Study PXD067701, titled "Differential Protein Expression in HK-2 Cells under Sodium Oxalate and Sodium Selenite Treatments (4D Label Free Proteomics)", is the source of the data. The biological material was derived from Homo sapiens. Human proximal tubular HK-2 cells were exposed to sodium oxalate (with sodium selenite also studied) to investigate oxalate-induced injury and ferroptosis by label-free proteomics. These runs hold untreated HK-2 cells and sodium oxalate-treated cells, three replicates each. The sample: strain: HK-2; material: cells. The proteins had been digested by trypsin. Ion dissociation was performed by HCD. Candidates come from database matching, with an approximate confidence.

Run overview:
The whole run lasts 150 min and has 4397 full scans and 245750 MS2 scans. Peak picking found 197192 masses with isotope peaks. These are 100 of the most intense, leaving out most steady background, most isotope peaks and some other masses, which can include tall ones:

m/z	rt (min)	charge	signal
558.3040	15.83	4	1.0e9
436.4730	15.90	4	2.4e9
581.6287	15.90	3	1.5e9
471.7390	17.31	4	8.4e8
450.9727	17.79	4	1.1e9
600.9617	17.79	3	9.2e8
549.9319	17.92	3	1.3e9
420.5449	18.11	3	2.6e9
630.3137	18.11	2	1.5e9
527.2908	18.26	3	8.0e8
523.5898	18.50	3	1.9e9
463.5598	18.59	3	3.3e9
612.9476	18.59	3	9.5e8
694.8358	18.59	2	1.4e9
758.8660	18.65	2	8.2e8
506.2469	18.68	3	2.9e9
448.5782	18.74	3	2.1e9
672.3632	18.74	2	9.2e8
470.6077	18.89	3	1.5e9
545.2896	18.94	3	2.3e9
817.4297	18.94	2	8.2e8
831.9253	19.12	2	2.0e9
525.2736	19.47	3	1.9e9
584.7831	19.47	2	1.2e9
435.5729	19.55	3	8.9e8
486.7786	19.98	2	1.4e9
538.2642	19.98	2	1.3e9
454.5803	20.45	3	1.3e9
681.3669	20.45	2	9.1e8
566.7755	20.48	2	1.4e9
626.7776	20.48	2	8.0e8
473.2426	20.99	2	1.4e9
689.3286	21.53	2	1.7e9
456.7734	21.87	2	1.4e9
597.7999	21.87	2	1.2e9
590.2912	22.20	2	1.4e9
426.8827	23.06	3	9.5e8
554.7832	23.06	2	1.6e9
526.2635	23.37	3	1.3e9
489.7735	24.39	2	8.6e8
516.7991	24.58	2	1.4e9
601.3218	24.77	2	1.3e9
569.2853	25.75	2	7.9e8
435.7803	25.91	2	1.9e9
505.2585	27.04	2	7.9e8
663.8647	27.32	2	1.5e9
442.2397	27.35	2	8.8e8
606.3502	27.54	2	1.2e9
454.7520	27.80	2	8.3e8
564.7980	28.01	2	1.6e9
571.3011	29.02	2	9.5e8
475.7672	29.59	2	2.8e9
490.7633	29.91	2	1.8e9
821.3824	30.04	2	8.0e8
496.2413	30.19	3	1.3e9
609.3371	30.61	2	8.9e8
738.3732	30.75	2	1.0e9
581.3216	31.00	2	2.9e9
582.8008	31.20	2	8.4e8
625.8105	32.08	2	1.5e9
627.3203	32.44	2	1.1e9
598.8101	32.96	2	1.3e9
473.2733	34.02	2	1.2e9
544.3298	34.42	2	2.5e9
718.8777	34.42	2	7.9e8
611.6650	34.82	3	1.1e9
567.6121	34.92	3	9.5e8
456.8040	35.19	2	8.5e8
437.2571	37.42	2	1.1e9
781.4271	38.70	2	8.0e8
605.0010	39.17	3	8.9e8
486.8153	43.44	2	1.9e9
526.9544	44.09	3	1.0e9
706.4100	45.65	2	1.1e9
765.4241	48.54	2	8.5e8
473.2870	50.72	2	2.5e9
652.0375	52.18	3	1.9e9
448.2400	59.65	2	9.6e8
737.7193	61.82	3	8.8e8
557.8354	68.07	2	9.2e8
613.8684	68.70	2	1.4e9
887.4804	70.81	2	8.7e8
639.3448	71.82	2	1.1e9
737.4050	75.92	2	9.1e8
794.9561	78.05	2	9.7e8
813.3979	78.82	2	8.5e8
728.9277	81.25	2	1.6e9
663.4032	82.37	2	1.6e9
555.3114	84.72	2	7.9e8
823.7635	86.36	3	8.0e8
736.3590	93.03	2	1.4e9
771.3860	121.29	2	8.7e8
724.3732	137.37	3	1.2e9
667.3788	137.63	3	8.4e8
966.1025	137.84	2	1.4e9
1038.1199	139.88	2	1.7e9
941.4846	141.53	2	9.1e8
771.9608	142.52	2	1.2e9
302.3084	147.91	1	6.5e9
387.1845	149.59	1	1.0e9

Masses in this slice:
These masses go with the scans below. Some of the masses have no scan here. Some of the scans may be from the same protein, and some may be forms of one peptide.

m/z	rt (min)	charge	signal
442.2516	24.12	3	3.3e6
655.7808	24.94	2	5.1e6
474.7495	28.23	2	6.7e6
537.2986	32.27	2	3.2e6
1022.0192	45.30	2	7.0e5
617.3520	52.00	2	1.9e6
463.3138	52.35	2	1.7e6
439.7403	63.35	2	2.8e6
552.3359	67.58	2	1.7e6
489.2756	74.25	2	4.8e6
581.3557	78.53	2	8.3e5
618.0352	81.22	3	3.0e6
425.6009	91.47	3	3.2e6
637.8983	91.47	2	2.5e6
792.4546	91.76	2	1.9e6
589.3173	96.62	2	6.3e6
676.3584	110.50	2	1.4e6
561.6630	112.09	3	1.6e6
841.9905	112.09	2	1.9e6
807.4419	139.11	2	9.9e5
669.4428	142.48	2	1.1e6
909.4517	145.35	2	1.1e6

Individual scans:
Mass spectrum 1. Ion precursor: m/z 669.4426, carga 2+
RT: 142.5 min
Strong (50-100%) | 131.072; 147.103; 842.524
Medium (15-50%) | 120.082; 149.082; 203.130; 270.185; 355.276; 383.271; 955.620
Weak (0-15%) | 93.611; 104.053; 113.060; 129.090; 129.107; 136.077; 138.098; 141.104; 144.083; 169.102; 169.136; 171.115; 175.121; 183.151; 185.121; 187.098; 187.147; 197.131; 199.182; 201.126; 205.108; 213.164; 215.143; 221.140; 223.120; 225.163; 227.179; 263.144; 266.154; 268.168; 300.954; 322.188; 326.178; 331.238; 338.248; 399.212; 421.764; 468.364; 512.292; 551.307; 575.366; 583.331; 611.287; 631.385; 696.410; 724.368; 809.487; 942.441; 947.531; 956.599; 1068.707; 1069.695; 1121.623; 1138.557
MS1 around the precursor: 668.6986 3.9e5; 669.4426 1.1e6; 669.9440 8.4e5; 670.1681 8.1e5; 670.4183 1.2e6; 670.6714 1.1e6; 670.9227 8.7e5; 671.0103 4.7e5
Proposed sequence: LGVILPAVMLALK (secure)
Peak labels:
- imm M, 104.05
- b2, 171.12
- int. PAV, 268.17
- b3, 270.19
- y3, 331.24
- a4, 355.28
- b4, 383.27
- int. PAVM, 399.21
- y8 2+, 421.76
- y5, 575.37
- int. PAVMLA, 583.33
- y8, 842.52
- y9, 955.62
- y10, 1068.71

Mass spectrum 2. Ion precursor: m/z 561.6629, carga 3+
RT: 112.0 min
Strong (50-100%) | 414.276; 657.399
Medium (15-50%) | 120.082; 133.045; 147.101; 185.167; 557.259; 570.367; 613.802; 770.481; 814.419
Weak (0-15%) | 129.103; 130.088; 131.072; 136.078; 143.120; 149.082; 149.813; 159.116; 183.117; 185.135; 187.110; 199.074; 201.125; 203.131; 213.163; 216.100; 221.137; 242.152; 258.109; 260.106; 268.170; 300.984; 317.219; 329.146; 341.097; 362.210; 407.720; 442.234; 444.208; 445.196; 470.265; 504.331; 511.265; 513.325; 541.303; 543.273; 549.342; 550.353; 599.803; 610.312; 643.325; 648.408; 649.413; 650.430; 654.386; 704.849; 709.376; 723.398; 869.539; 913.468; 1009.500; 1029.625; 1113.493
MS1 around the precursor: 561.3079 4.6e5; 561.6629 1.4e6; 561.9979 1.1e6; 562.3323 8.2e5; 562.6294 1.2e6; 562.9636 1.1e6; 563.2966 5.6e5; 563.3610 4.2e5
Proposed sequence: VLQEALC[Carbamidomethyl]VISGVPGLK (secure)
Peak labels:
- y1-H2O, 129.10
- y1-NH3, 130.09
- imm C(cam), 133.05
- y3 2+, 159.12
- a2, 185.17
- int. IS, 201.13
- b2, 213.16
- int. LQ, 242.15
- int. QE, 258.11
- int. C[Carbamidomethyl]V, 260.11
- int. PGL, 268.17
- y3, 317.22
- int. QEA, 329.15
- y4, 414.28
- int. LQEA, 442.23
- b4, 470.27
- b5, 541.30
- y6, 570.37
- b6, 654.39
- y7, 657.40
- y8, 770.48
- b7, 814.42
- y9, 869.54

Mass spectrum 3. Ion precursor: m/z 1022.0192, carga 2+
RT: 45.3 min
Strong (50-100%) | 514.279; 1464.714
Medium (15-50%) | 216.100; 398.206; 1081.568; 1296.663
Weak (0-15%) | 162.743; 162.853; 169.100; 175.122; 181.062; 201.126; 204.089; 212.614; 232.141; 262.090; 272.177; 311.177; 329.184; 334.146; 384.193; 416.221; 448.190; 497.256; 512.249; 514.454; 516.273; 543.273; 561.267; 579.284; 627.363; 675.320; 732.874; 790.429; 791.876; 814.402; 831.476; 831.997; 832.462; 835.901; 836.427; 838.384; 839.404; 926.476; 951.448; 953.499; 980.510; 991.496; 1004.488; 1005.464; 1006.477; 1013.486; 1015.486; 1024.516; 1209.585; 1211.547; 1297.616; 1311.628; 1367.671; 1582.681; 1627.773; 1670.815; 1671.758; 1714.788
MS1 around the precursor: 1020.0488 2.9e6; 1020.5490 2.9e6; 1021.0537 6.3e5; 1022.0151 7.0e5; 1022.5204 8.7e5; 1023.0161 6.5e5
Proposed sequence: SQISYPASQGAYYIPGQGR (secure)
Peak labels:
- int. PA, 169.10
- y1, 175.12
- int. IS, 201.13
- b2, 216.10
- y2, 232.14
- b3-H2O, 311.18
- b3, 329.18
- int. PASQ, 384.19
- b4-H2O, 398.21
- b4, 416.22
- y5-NH3, 497.26
- int. PASQGA, 512.25
- y5, 514.28
- b5-H2O, 561.27
- b5, 579.28
- y6, 627.36
- y14 2+, 732.87
- y7, 790.43
- y15 2+, 814.40
- y8, 953.50
- precursor-NH3 2+, 1013.49
- y9, 1024.52
- y10, 1081.57
- y11, 1209.59
- y12, 1296.66
- y13, 1367.67
- y14, 1464.71
- y15, 1627.77
- y16, 1714.79

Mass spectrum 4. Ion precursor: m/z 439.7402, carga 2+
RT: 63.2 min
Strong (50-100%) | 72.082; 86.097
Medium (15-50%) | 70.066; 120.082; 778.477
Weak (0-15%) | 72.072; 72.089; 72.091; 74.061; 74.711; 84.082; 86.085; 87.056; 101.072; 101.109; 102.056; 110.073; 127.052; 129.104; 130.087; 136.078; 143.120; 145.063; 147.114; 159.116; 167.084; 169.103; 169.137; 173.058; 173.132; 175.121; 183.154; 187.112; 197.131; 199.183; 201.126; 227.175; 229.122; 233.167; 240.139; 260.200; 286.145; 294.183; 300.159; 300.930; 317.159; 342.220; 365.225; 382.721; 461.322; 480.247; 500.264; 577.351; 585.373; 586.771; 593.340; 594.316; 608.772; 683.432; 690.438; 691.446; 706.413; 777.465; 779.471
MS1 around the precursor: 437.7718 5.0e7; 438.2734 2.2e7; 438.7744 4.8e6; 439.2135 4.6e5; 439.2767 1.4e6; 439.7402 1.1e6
Proposed sequence: GDLLDAFK (secure)
Peak labels:
- imm K-NH3, 84.08
- imm L/I, 86.10
- imm K, 101.11
- imm F, 120.08
- y1-H2O, 129.10
- y1-NH3, 130.09
- a2, 145.06
- y1, 147.11
- b2, 173.06
- b3, 286.15
- y2, 294.18
- int. LDA, 300.16
- y3, 365.23
- y4, 480.25
- y5, 593.34
- y6, 706.41

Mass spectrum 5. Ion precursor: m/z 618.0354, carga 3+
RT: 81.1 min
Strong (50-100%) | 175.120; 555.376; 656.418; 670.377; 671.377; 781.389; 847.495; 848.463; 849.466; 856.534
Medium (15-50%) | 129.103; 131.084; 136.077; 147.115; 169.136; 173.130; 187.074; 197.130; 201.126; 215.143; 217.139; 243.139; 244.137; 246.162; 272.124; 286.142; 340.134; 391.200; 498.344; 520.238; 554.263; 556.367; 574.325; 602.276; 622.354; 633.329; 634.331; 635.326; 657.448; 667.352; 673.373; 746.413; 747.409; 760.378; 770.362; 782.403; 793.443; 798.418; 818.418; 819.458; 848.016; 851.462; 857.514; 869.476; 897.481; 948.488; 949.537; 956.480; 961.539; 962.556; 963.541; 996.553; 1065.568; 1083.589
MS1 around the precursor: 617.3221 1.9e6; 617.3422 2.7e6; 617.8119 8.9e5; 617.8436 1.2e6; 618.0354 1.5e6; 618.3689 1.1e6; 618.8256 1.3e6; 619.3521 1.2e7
Proposed sequence: SADALRPSVVSITGPLIR (probable)
Peak labels:
- a2, 131.08
- y1, 175.12
- b8-NH3 2+, 391.20
- y4, 498.34
- y6, 656.42
- b8-NH3, 781.39
- b8, 798.42
- y16 2+, 847.50
- y8, 856.53
- b9, 897.48
- b10, 996.55
- b11-H2O, 1065.57
- b11, 1083.59

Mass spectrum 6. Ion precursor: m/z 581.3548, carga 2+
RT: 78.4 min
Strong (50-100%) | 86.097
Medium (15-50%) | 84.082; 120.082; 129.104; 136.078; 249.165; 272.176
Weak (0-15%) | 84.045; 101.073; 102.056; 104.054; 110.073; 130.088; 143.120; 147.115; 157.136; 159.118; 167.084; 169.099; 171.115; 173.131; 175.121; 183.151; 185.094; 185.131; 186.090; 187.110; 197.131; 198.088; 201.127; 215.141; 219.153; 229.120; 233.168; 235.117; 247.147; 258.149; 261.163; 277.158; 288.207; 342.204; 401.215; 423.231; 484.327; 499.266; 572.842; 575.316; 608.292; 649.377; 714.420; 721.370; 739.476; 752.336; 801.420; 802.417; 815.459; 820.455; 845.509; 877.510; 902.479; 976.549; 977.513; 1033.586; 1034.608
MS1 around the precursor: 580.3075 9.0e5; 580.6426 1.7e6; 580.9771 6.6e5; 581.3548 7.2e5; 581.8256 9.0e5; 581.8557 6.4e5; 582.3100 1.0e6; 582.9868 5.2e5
Proposed sequence: KGVIDLIFEK (uncertain)
Peak labels:
- imm E-H2O, 84.05
- imm K-NH3, 84.08
- imm L/I, 86.10
- imm E, 102.06
- imm F, 120.08
- y1-H2O, 129.10
- y1-NH3, 130.09
- y1, 147.12
- b2-NH3, 169.10
- y2-H2O, 258.15
- int. IDL, 342.20
- y3, 423.23
- precursor-NH3 2+, 572.84
- b7, 739.48
- y7, 877.51
- y9, 1033.59

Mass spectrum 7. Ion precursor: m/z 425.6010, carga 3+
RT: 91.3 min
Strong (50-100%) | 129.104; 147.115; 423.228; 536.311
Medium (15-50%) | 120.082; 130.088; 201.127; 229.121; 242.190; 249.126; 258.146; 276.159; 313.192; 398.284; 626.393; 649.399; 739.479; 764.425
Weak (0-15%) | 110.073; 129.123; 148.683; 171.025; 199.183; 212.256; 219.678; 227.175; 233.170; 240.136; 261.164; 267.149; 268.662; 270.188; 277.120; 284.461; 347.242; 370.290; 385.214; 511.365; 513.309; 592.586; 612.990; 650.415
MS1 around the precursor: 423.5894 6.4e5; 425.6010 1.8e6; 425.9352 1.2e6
Proposed sequence: LKGVIDLIFEK (secure)
Peak labels:
- imm F, 120.08
- y1-H2O, 129.10
- y1-NH3, 130.09
- y1, 147.12
- int. ID-CO, 201.13
- int. ID, 229.12
- int. IF-CO, 233.17
- b2, 242.19
- int. FE-CO, 249.13
- y2-H2O, 258.15
- int. IF, 261.16
- y4 2+, 268.66
- y2, 276.16
- int. FE, 277.12
- int. GVID, 385.21
- b4, 398.28
- y3, 423.23
- b5, 511.37
- y4, 536.31
- b6, 626.39
- y5, 649.40
- b7, 739.48
- y6, 764.43

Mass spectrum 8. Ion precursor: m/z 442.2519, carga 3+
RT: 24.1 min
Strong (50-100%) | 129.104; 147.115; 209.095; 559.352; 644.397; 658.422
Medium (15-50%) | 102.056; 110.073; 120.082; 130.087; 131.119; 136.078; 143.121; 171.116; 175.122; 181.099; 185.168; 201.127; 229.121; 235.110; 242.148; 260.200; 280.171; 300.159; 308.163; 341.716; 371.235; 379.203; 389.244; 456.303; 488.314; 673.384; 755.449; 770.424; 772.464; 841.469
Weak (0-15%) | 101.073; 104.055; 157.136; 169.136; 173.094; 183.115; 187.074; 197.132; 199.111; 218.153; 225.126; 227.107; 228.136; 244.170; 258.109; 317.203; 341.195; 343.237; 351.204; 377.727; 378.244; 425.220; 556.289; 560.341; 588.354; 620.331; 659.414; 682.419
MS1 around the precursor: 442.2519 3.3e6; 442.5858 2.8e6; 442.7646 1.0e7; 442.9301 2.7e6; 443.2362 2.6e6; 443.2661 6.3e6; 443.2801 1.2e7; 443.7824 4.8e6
Proposed sequence: LDAALATLNTHGK (secure)
Peak labels:
- imm H, 110.07
- y1-H2O, 129.10
- y1-NH3, 130.09
- y1, 147.12
- a2, 201.13
- b2, 229.12
- b3, 300.16
- y3, 341.20
- y4-NH3, 425.22
- y5, 556.29
- y7, 770.42
- y8, 841.47

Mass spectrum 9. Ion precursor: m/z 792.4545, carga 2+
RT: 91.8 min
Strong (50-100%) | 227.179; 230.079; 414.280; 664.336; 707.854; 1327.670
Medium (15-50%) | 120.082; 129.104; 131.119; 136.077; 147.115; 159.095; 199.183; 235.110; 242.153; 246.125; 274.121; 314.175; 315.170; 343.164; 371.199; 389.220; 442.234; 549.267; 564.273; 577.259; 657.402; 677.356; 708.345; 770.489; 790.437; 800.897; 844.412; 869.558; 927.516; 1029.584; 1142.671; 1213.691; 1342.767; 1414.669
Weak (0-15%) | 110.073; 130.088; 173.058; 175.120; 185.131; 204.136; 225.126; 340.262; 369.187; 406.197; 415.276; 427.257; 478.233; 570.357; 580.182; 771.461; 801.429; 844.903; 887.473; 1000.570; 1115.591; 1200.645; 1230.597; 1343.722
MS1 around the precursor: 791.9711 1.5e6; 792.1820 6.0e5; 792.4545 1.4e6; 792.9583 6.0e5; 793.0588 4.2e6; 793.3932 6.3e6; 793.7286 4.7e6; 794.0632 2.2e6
Against scan 2, this peptide measures about 99.07 Da lighter. Recurring here: scan 2's y4, y6, y7, y8 and y9. Shifted by that mass: scan 2's b4 to 371.20 (b3 here), b5 to 442.23 (b4 here).
Proposed sequence: LQEALC[Carbamidomethyl]VISGVPGLK (secure)
Peak labels:
- y1-H2O, 129.10
- y1-NH3, 130.09
- y1, 147.12
- b2-NH3, 225.13
- b2, 242.15
- b3, 371.20
- y4, 414.28
- b4, 442.23
- y6, 570.36
- y7, 657.40
- y8, 770.49
- y9, 869.56
- b8, 927.52
- y10, 1029.58
- y11, 1142.67
- y12, 1213.69
- y13, 1342.77

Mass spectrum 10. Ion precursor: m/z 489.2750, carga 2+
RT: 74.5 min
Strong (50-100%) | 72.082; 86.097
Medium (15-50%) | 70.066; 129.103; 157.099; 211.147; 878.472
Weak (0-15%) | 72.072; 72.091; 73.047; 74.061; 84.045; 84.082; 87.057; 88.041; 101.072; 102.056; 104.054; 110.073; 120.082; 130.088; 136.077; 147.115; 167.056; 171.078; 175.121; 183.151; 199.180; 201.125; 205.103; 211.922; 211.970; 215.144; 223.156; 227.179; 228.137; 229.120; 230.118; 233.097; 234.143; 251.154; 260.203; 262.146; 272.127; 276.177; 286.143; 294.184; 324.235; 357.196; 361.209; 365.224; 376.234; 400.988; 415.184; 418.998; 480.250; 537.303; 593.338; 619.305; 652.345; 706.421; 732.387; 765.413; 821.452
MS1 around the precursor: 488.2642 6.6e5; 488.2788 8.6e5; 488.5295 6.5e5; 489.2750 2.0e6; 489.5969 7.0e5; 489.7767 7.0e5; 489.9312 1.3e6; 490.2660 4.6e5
Compared with scan 4, the neutral mass is about 99.07 Da heavier. Recurring here: that scan's y1, y2, y3, y4, y5 and y6. Moved by the same mass: scan 4's b2 to 272.13 (b3 here).
Proposed sequence: VGDLLDAFK (secure)
Peak labels:
- imm V, 72.08
- imm K-NH3, 84.08
- imm L/I, 86.10
- imm D, 88.04
- imm F, 120.08
- a2, 129.10
- y1-NH3, 130.09
- y1, 147.12
- b2, 157.10
- int. DL-CO, 201.13
- int. LL, 227.18
- int. DL, 229.12
- b3, 272.13
- int. GDL, 286.14
- y2, 294.18
- y3, 365.22
- y4, 480.25
- y5, 593.34
- y6, 706.42
- y7, 821.45
- y8, 878.47

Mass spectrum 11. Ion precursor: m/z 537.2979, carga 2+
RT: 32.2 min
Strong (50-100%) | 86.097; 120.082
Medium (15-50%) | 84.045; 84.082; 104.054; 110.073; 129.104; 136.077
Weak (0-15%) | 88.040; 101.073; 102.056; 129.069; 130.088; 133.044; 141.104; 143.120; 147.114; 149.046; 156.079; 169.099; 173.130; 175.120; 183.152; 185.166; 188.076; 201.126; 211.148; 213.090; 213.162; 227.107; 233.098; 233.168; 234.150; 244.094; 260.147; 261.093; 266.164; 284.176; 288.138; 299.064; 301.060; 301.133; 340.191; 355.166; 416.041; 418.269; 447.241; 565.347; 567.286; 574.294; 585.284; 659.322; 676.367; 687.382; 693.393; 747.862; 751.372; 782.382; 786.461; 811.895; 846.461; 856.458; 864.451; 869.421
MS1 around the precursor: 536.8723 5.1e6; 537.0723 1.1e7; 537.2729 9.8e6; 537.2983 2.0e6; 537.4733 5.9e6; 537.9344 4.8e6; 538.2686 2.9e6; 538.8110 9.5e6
Proposed sequence: TWVIGTGSPR (uncertain)
Peak labels:
- imm L/I, 86.10
- y1, 175.12
- b2, 288.14
- y6, 574.29
- y7, 687.38
- y8, 786.46

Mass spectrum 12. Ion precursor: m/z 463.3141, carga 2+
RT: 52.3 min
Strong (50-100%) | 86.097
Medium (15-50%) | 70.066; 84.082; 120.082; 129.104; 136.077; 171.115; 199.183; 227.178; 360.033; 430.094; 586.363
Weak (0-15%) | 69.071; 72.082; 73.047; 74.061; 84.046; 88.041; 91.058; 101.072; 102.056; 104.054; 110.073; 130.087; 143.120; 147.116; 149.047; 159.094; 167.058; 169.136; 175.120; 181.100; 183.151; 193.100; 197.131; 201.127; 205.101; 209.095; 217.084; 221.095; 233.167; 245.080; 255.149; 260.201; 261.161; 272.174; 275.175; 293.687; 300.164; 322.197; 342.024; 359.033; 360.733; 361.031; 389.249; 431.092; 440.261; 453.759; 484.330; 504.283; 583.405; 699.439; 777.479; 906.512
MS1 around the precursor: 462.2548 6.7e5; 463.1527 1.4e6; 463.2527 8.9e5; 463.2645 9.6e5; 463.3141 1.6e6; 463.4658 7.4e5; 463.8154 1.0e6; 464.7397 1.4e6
Proposed sequence: LILPTIQK (outside chance)
Peak labels:
- imm P, 70.07
- imm T, 74.06
- imm Q-NH3, 84.05
- imm K-NH3, 84.08
- imm L/I, 86.10
- imm Q, 101.07
- y1-H2O, 129.10
- y1-NH3, 130.09
- y1, 147.12
- a2, 199.18
- b2, 227.18
- y2, 275.18
- y5 2+, 293.69
- y5, 586.36
- y6, 699.44

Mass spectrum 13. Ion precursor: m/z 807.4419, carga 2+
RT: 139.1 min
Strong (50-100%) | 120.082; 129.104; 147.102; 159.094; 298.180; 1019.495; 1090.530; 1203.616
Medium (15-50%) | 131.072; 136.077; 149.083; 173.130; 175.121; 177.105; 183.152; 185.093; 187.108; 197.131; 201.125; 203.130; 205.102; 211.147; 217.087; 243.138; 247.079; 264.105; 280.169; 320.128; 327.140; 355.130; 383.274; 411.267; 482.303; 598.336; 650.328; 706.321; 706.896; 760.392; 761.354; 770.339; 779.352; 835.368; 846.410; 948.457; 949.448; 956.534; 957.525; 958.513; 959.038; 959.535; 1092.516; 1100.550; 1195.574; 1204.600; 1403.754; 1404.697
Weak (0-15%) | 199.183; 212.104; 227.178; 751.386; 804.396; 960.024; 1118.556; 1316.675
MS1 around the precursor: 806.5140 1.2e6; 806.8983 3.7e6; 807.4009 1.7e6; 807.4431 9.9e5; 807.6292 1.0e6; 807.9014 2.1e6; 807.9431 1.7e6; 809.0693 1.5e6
Proposed sequence: LPSLLAALEEESWR (secure)
Peak labels:
- imm W, 159.09
- y1, 175.12
- a2, 183.15
- b2, 211.15
- b3-H2O, 280.17
- b3, 298.18
- b4, 411.27
- int. PSLLA, 482.30
- y5, 706.32
- y6, 835.37
- y7, 948.46
- y8, 1019.50
- y9, 1090.53
- y10, 1203.62

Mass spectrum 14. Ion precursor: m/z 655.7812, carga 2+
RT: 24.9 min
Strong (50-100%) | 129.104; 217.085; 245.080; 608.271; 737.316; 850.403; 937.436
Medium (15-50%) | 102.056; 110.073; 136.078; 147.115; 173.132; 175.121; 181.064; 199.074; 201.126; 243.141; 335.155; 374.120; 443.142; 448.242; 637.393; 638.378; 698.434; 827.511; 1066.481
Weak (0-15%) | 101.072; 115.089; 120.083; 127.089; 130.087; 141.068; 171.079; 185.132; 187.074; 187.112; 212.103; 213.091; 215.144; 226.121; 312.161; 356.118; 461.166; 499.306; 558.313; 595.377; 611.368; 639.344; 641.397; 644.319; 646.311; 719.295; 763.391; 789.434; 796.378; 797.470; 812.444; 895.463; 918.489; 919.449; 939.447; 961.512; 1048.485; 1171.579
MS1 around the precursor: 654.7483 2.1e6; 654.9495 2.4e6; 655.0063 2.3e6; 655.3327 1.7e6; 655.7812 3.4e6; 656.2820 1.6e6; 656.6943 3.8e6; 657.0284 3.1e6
Proposed sequence: DEESLEC[Carbamidomethyl]LC[Carbamidomethyl]R (secure)
Peak labels:
- imm E, 102.06
- int. SL-CO, 173.13
- y1, 175.12
- int. SL, 201.13
- a2, 217.09
- b2, 245.08
- y2, 335.16
- b3-H2O, 356.12
- y3, 448.24
- y4, 608.27
- y5, 737.32
- y6, 850.40
- y7, 937.44
- y8, 1066.48

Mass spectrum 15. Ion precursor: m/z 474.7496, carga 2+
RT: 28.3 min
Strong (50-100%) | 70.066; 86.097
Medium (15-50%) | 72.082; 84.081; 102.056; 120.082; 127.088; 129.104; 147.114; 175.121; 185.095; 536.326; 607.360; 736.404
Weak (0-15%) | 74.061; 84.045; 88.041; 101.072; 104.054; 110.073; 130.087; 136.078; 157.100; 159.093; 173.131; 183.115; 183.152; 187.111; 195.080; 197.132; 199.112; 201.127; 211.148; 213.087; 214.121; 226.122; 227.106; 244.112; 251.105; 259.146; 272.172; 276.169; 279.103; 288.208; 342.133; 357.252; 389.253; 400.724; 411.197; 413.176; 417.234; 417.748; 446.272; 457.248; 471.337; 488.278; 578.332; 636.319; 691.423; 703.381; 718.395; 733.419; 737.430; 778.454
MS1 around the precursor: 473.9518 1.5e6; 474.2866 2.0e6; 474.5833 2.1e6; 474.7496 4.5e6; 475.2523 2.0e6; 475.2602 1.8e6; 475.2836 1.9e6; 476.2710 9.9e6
Proposed sequence: DPEAFITR (secure)
Peak labels:
- imm P, 70.07
- imm T, 74.06
- imm E-H2O, 84.05
- imm L/I, 86.10
- a1, 88.04
- imm E, 102.06
- imm F, 120.08
- y1, 175.12
- a2, 185.10
- b2-H2O, 195.08
- b2, 213.09
- int. PE, 227.11
- y2-NH3, 259.15
- y2, 276.17
- b3, 342.13
- y3, 389.25
- b4, 413.18
- y7 2+, 417.23
- y4, 536.33
- y5, 607.36
- y6-H2O, 718.40
- y6, 736.40

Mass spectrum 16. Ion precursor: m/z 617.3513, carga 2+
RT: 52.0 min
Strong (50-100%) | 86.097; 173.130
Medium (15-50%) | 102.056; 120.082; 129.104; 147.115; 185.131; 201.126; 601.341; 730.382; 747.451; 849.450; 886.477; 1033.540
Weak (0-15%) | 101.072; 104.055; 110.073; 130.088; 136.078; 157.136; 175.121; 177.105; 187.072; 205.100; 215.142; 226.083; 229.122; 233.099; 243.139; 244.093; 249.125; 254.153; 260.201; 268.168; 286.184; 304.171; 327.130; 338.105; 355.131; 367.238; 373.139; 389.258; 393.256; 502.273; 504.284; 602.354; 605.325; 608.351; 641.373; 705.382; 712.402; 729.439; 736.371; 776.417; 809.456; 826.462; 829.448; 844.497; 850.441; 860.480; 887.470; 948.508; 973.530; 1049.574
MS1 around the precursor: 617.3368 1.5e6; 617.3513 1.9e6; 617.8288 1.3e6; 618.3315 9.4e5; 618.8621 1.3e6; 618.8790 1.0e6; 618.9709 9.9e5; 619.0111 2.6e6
Proposed sequence: IATVLMTEDIK (secure)
Peak labels:
- imm L/I, 86.10
- imm E, 102.06
- imm M, 104.06
- y1-H2O, 129.10
- y1-NH3, 130.09
- y1, 147.12
- a2, 157.14
- b2, 185.13
- y2, 260.20
- b3-H2O, 268.17
- b3, 286.18
- b4-H2O, 367.24
- y5, 605.33
- precursor-H2O 2+, 608.35
- y6, 736.37
- y7, 849.45
- y8, 948.51
- y9, 1049.57

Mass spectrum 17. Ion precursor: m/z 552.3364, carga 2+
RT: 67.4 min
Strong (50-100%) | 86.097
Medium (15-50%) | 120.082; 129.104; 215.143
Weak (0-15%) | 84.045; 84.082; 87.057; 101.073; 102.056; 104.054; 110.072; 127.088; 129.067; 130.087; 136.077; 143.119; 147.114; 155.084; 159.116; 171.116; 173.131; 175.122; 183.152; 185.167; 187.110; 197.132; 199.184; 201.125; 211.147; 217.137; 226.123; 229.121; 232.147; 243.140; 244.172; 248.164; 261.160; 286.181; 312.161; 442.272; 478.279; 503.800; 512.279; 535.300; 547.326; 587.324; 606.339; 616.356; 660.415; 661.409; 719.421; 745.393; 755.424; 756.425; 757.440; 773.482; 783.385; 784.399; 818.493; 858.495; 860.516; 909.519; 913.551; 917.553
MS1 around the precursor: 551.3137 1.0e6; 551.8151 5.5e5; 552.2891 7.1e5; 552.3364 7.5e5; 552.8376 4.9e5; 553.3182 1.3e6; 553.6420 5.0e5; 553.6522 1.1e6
Proposed sequence: SVVVLMGSLAK (secure)
Peak labels:
- imm K-NH3, 84.08
- imm L/I, 86.10
- imm M, 104.05
- y1-H2O, 129.10
- y1-NH3, 130.09
- y1, 147.11
- a2, 159.12
- b2, 187.11
- y2-NH3, 201.13
- b3, 286.18
- y6, 606.34
- y7, 719.42
- b8-H2O, 755.42
- y8, 818.49
- y9, 917.55

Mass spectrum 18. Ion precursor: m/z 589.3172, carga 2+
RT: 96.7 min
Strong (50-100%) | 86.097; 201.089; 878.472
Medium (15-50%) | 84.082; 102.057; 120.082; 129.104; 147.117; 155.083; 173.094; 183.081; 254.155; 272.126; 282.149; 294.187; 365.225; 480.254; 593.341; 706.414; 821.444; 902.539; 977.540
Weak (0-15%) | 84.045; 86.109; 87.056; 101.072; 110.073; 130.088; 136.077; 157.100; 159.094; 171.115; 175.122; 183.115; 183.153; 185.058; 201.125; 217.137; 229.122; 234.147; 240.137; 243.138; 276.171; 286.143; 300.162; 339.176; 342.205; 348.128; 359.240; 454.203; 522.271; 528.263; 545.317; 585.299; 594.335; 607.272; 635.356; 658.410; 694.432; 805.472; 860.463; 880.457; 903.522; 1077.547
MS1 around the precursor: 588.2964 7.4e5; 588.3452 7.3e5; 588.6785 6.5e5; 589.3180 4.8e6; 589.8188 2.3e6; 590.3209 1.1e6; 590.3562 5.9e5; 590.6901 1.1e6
Against scan 10, this peptide measures about 200.08 Da heavier. Shared peaks include that scan's y1, y2, y3, y4, y5, y6, y7 and y8.
Proposed sequence: EAVGDLLDAFK (secure)
Peak labels:
- imm E-H2O, 84.05
- imm K-NH3, 84.08
- imm L/I, 86.10
- a1, 102.06
- imm F, 120.08
- y1-H2O, 129.10
- y1-NH3, 130.09
- y1, 147.12
- int. VG, 157.10
- int. AV, 171.12
- a2, 173.09
- b2-H2O, 183.08
- b2, 201.09
- int. DL-CO, 201.13
- int. DL, 229.12
- int. VGD, 272.13
- b3-H2O, 282.15
- int. GDL, 286.14
- y2, 294.19
- b3, 300.16
- b4-H2O, 339.18
- int. DLL, 342.21
- y3, 365.23
- b5-H2O, 454.20
- y4, 480.25
- b6, 585.30
- y5, 593.34
- y6, 706.41
- y7, 821.44
- y8-H2O, 860.46
- y8, 878.47
- y9, 977.54

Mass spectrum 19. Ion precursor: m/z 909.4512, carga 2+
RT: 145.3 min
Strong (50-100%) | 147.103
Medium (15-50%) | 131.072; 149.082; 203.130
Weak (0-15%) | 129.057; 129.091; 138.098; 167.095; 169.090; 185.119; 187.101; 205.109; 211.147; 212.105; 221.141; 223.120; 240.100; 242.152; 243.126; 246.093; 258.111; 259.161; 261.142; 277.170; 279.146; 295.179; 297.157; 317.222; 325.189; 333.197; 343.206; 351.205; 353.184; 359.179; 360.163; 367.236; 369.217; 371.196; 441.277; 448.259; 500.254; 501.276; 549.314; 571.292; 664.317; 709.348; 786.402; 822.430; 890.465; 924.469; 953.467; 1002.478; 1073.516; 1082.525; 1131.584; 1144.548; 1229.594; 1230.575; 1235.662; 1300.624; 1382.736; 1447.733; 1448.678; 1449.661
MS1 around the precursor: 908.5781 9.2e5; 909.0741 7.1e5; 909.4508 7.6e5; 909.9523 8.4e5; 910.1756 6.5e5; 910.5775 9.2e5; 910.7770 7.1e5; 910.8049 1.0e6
Proposed sequence: EGALFAFEMLC[Carbamidomethyl]TMLGK (probable)
Peak labels:
- b3-H2O, 240.10
- b3, 258.11
- y3, 317.22
- b4-H2O, 353.18
- b4, 371.20
- y4, 448.26
- b5-H2O, 500.25
- y5, 549.31
- b6-H2O, 571.29
- y6, 709.35
- y7, 822.43
- y8, 953.47
- y9, 1082.53
- y10, 1229.59
- y11, 1300.62

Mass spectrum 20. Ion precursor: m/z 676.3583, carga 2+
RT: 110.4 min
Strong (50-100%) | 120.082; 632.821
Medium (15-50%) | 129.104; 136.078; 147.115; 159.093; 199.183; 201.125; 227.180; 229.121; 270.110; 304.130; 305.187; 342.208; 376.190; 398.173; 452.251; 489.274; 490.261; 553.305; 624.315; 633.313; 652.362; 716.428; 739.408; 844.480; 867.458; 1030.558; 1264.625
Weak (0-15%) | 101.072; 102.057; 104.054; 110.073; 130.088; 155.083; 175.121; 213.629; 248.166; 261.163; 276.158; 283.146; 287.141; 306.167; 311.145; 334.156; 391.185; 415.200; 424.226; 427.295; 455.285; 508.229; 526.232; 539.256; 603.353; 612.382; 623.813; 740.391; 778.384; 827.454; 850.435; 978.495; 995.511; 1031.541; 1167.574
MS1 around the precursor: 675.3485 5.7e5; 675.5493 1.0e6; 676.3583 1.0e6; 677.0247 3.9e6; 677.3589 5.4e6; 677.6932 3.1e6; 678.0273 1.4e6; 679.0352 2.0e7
Proposed sequence: SSFWQLIVDEK (secure)
Peak labels:
- imm Q, 101.07
- imm E, 102.06
- imm F, 120.08
- y1-H2O, 129.10
- y1-NH3, 130.09
- y1, 147.12
- imm W, 159.09
- y2, 276.16
- b3-H2O, 304.13
- y3, 391.19
- y4, 490.26
- b4, 508.23
- y10-NH3 2+, 624.32
- y10 2+, 632.82
- y6, 716.43
- y7-NH3, 827.45
- y7, 844.48
- y8, 1030.56

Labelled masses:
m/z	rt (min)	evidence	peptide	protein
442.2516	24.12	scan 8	LDAALATLNTHGK	GCN1
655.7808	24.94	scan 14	DEESLEC[Carbamidomethyl]LC[Carbamidomethyl]R	EIF4G1 (or a close relative)
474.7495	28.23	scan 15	DPEAFITR	GCN1
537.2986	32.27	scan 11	TWVIGTGSPR (uncertain)	GCN1, if the peptide is right
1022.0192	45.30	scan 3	SQISYPASQGAYYIPGQGR	EIF4G1
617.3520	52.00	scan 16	IATVLMTEDIK	EIF4G1
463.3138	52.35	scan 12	LILPTIQK (only a guess)	GCN1, if the peptide is right
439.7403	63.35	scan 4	GDLLDAFK	EIF4G1
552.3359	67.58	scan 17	SVVVLMGSLAK	GCN1
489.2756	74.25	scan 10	VGDLLDAFK	EIF4G1
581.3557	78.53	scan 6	KGVIDLIFEK (uncertain)	EIF4G1, if the peptide is right
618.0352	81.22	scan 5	SADALRPSVVSITGPLIR	GCN1
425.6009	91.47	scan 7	LKGVIDLIFEK	EIF4G1
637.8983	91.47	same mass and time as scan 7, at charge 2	LKGVIDLIFEK	EIF4G1
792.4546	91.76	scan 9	LQEALC[Carbamidomethyl]VISGVPGLK	GCN1
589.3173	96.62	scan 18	EAVGDLLDAFK	EIF4G1
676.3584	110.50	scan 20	SSFWQLIVDEK	GCN1
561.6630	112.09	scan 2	VLQEALC[Carbamidomethyl]VISGVPGLK	GCN1
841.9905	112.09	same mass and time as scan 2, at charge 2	VLQEALC[Carbamidomethyl]VISGVPGLK	GCN1
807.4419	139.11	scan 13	LPSLLAALEEESWR	GCN1
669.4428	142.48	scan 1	LGVILPAVMLALK	GCN1
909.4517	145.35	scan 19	EGALFAFEMLC[Carbamidomethyl]TMLGK	GCN1

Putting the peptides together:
- Scans 1, 2, 5, 8, 9, 13, 15, 17, 19 and 20: 10 peptides of Stalled ribosome sensor GCN1 (GCN1, Q92616). These scans cover residues 511-521, 642-657, 697-704, 1277-1289, 1318-1328, 1436-1451, 1499-1512, 2109-2121 and 2295-2312 of its 2671 residues. Scans 11 and 12 may belong here too.
- Scans 3, 4, 7, 10, 14, 16 and 18: 7 peptides of Eukaryotic translation initiation factor 4 gamma 1 (EIF4G1, Q04637). These scans cover residues 92-110, 525-535, 716-726, 794-804 and 928-937 of its 1599 residues. 1 of the peptides could also come from a close relative. Scan 6 may belong here too.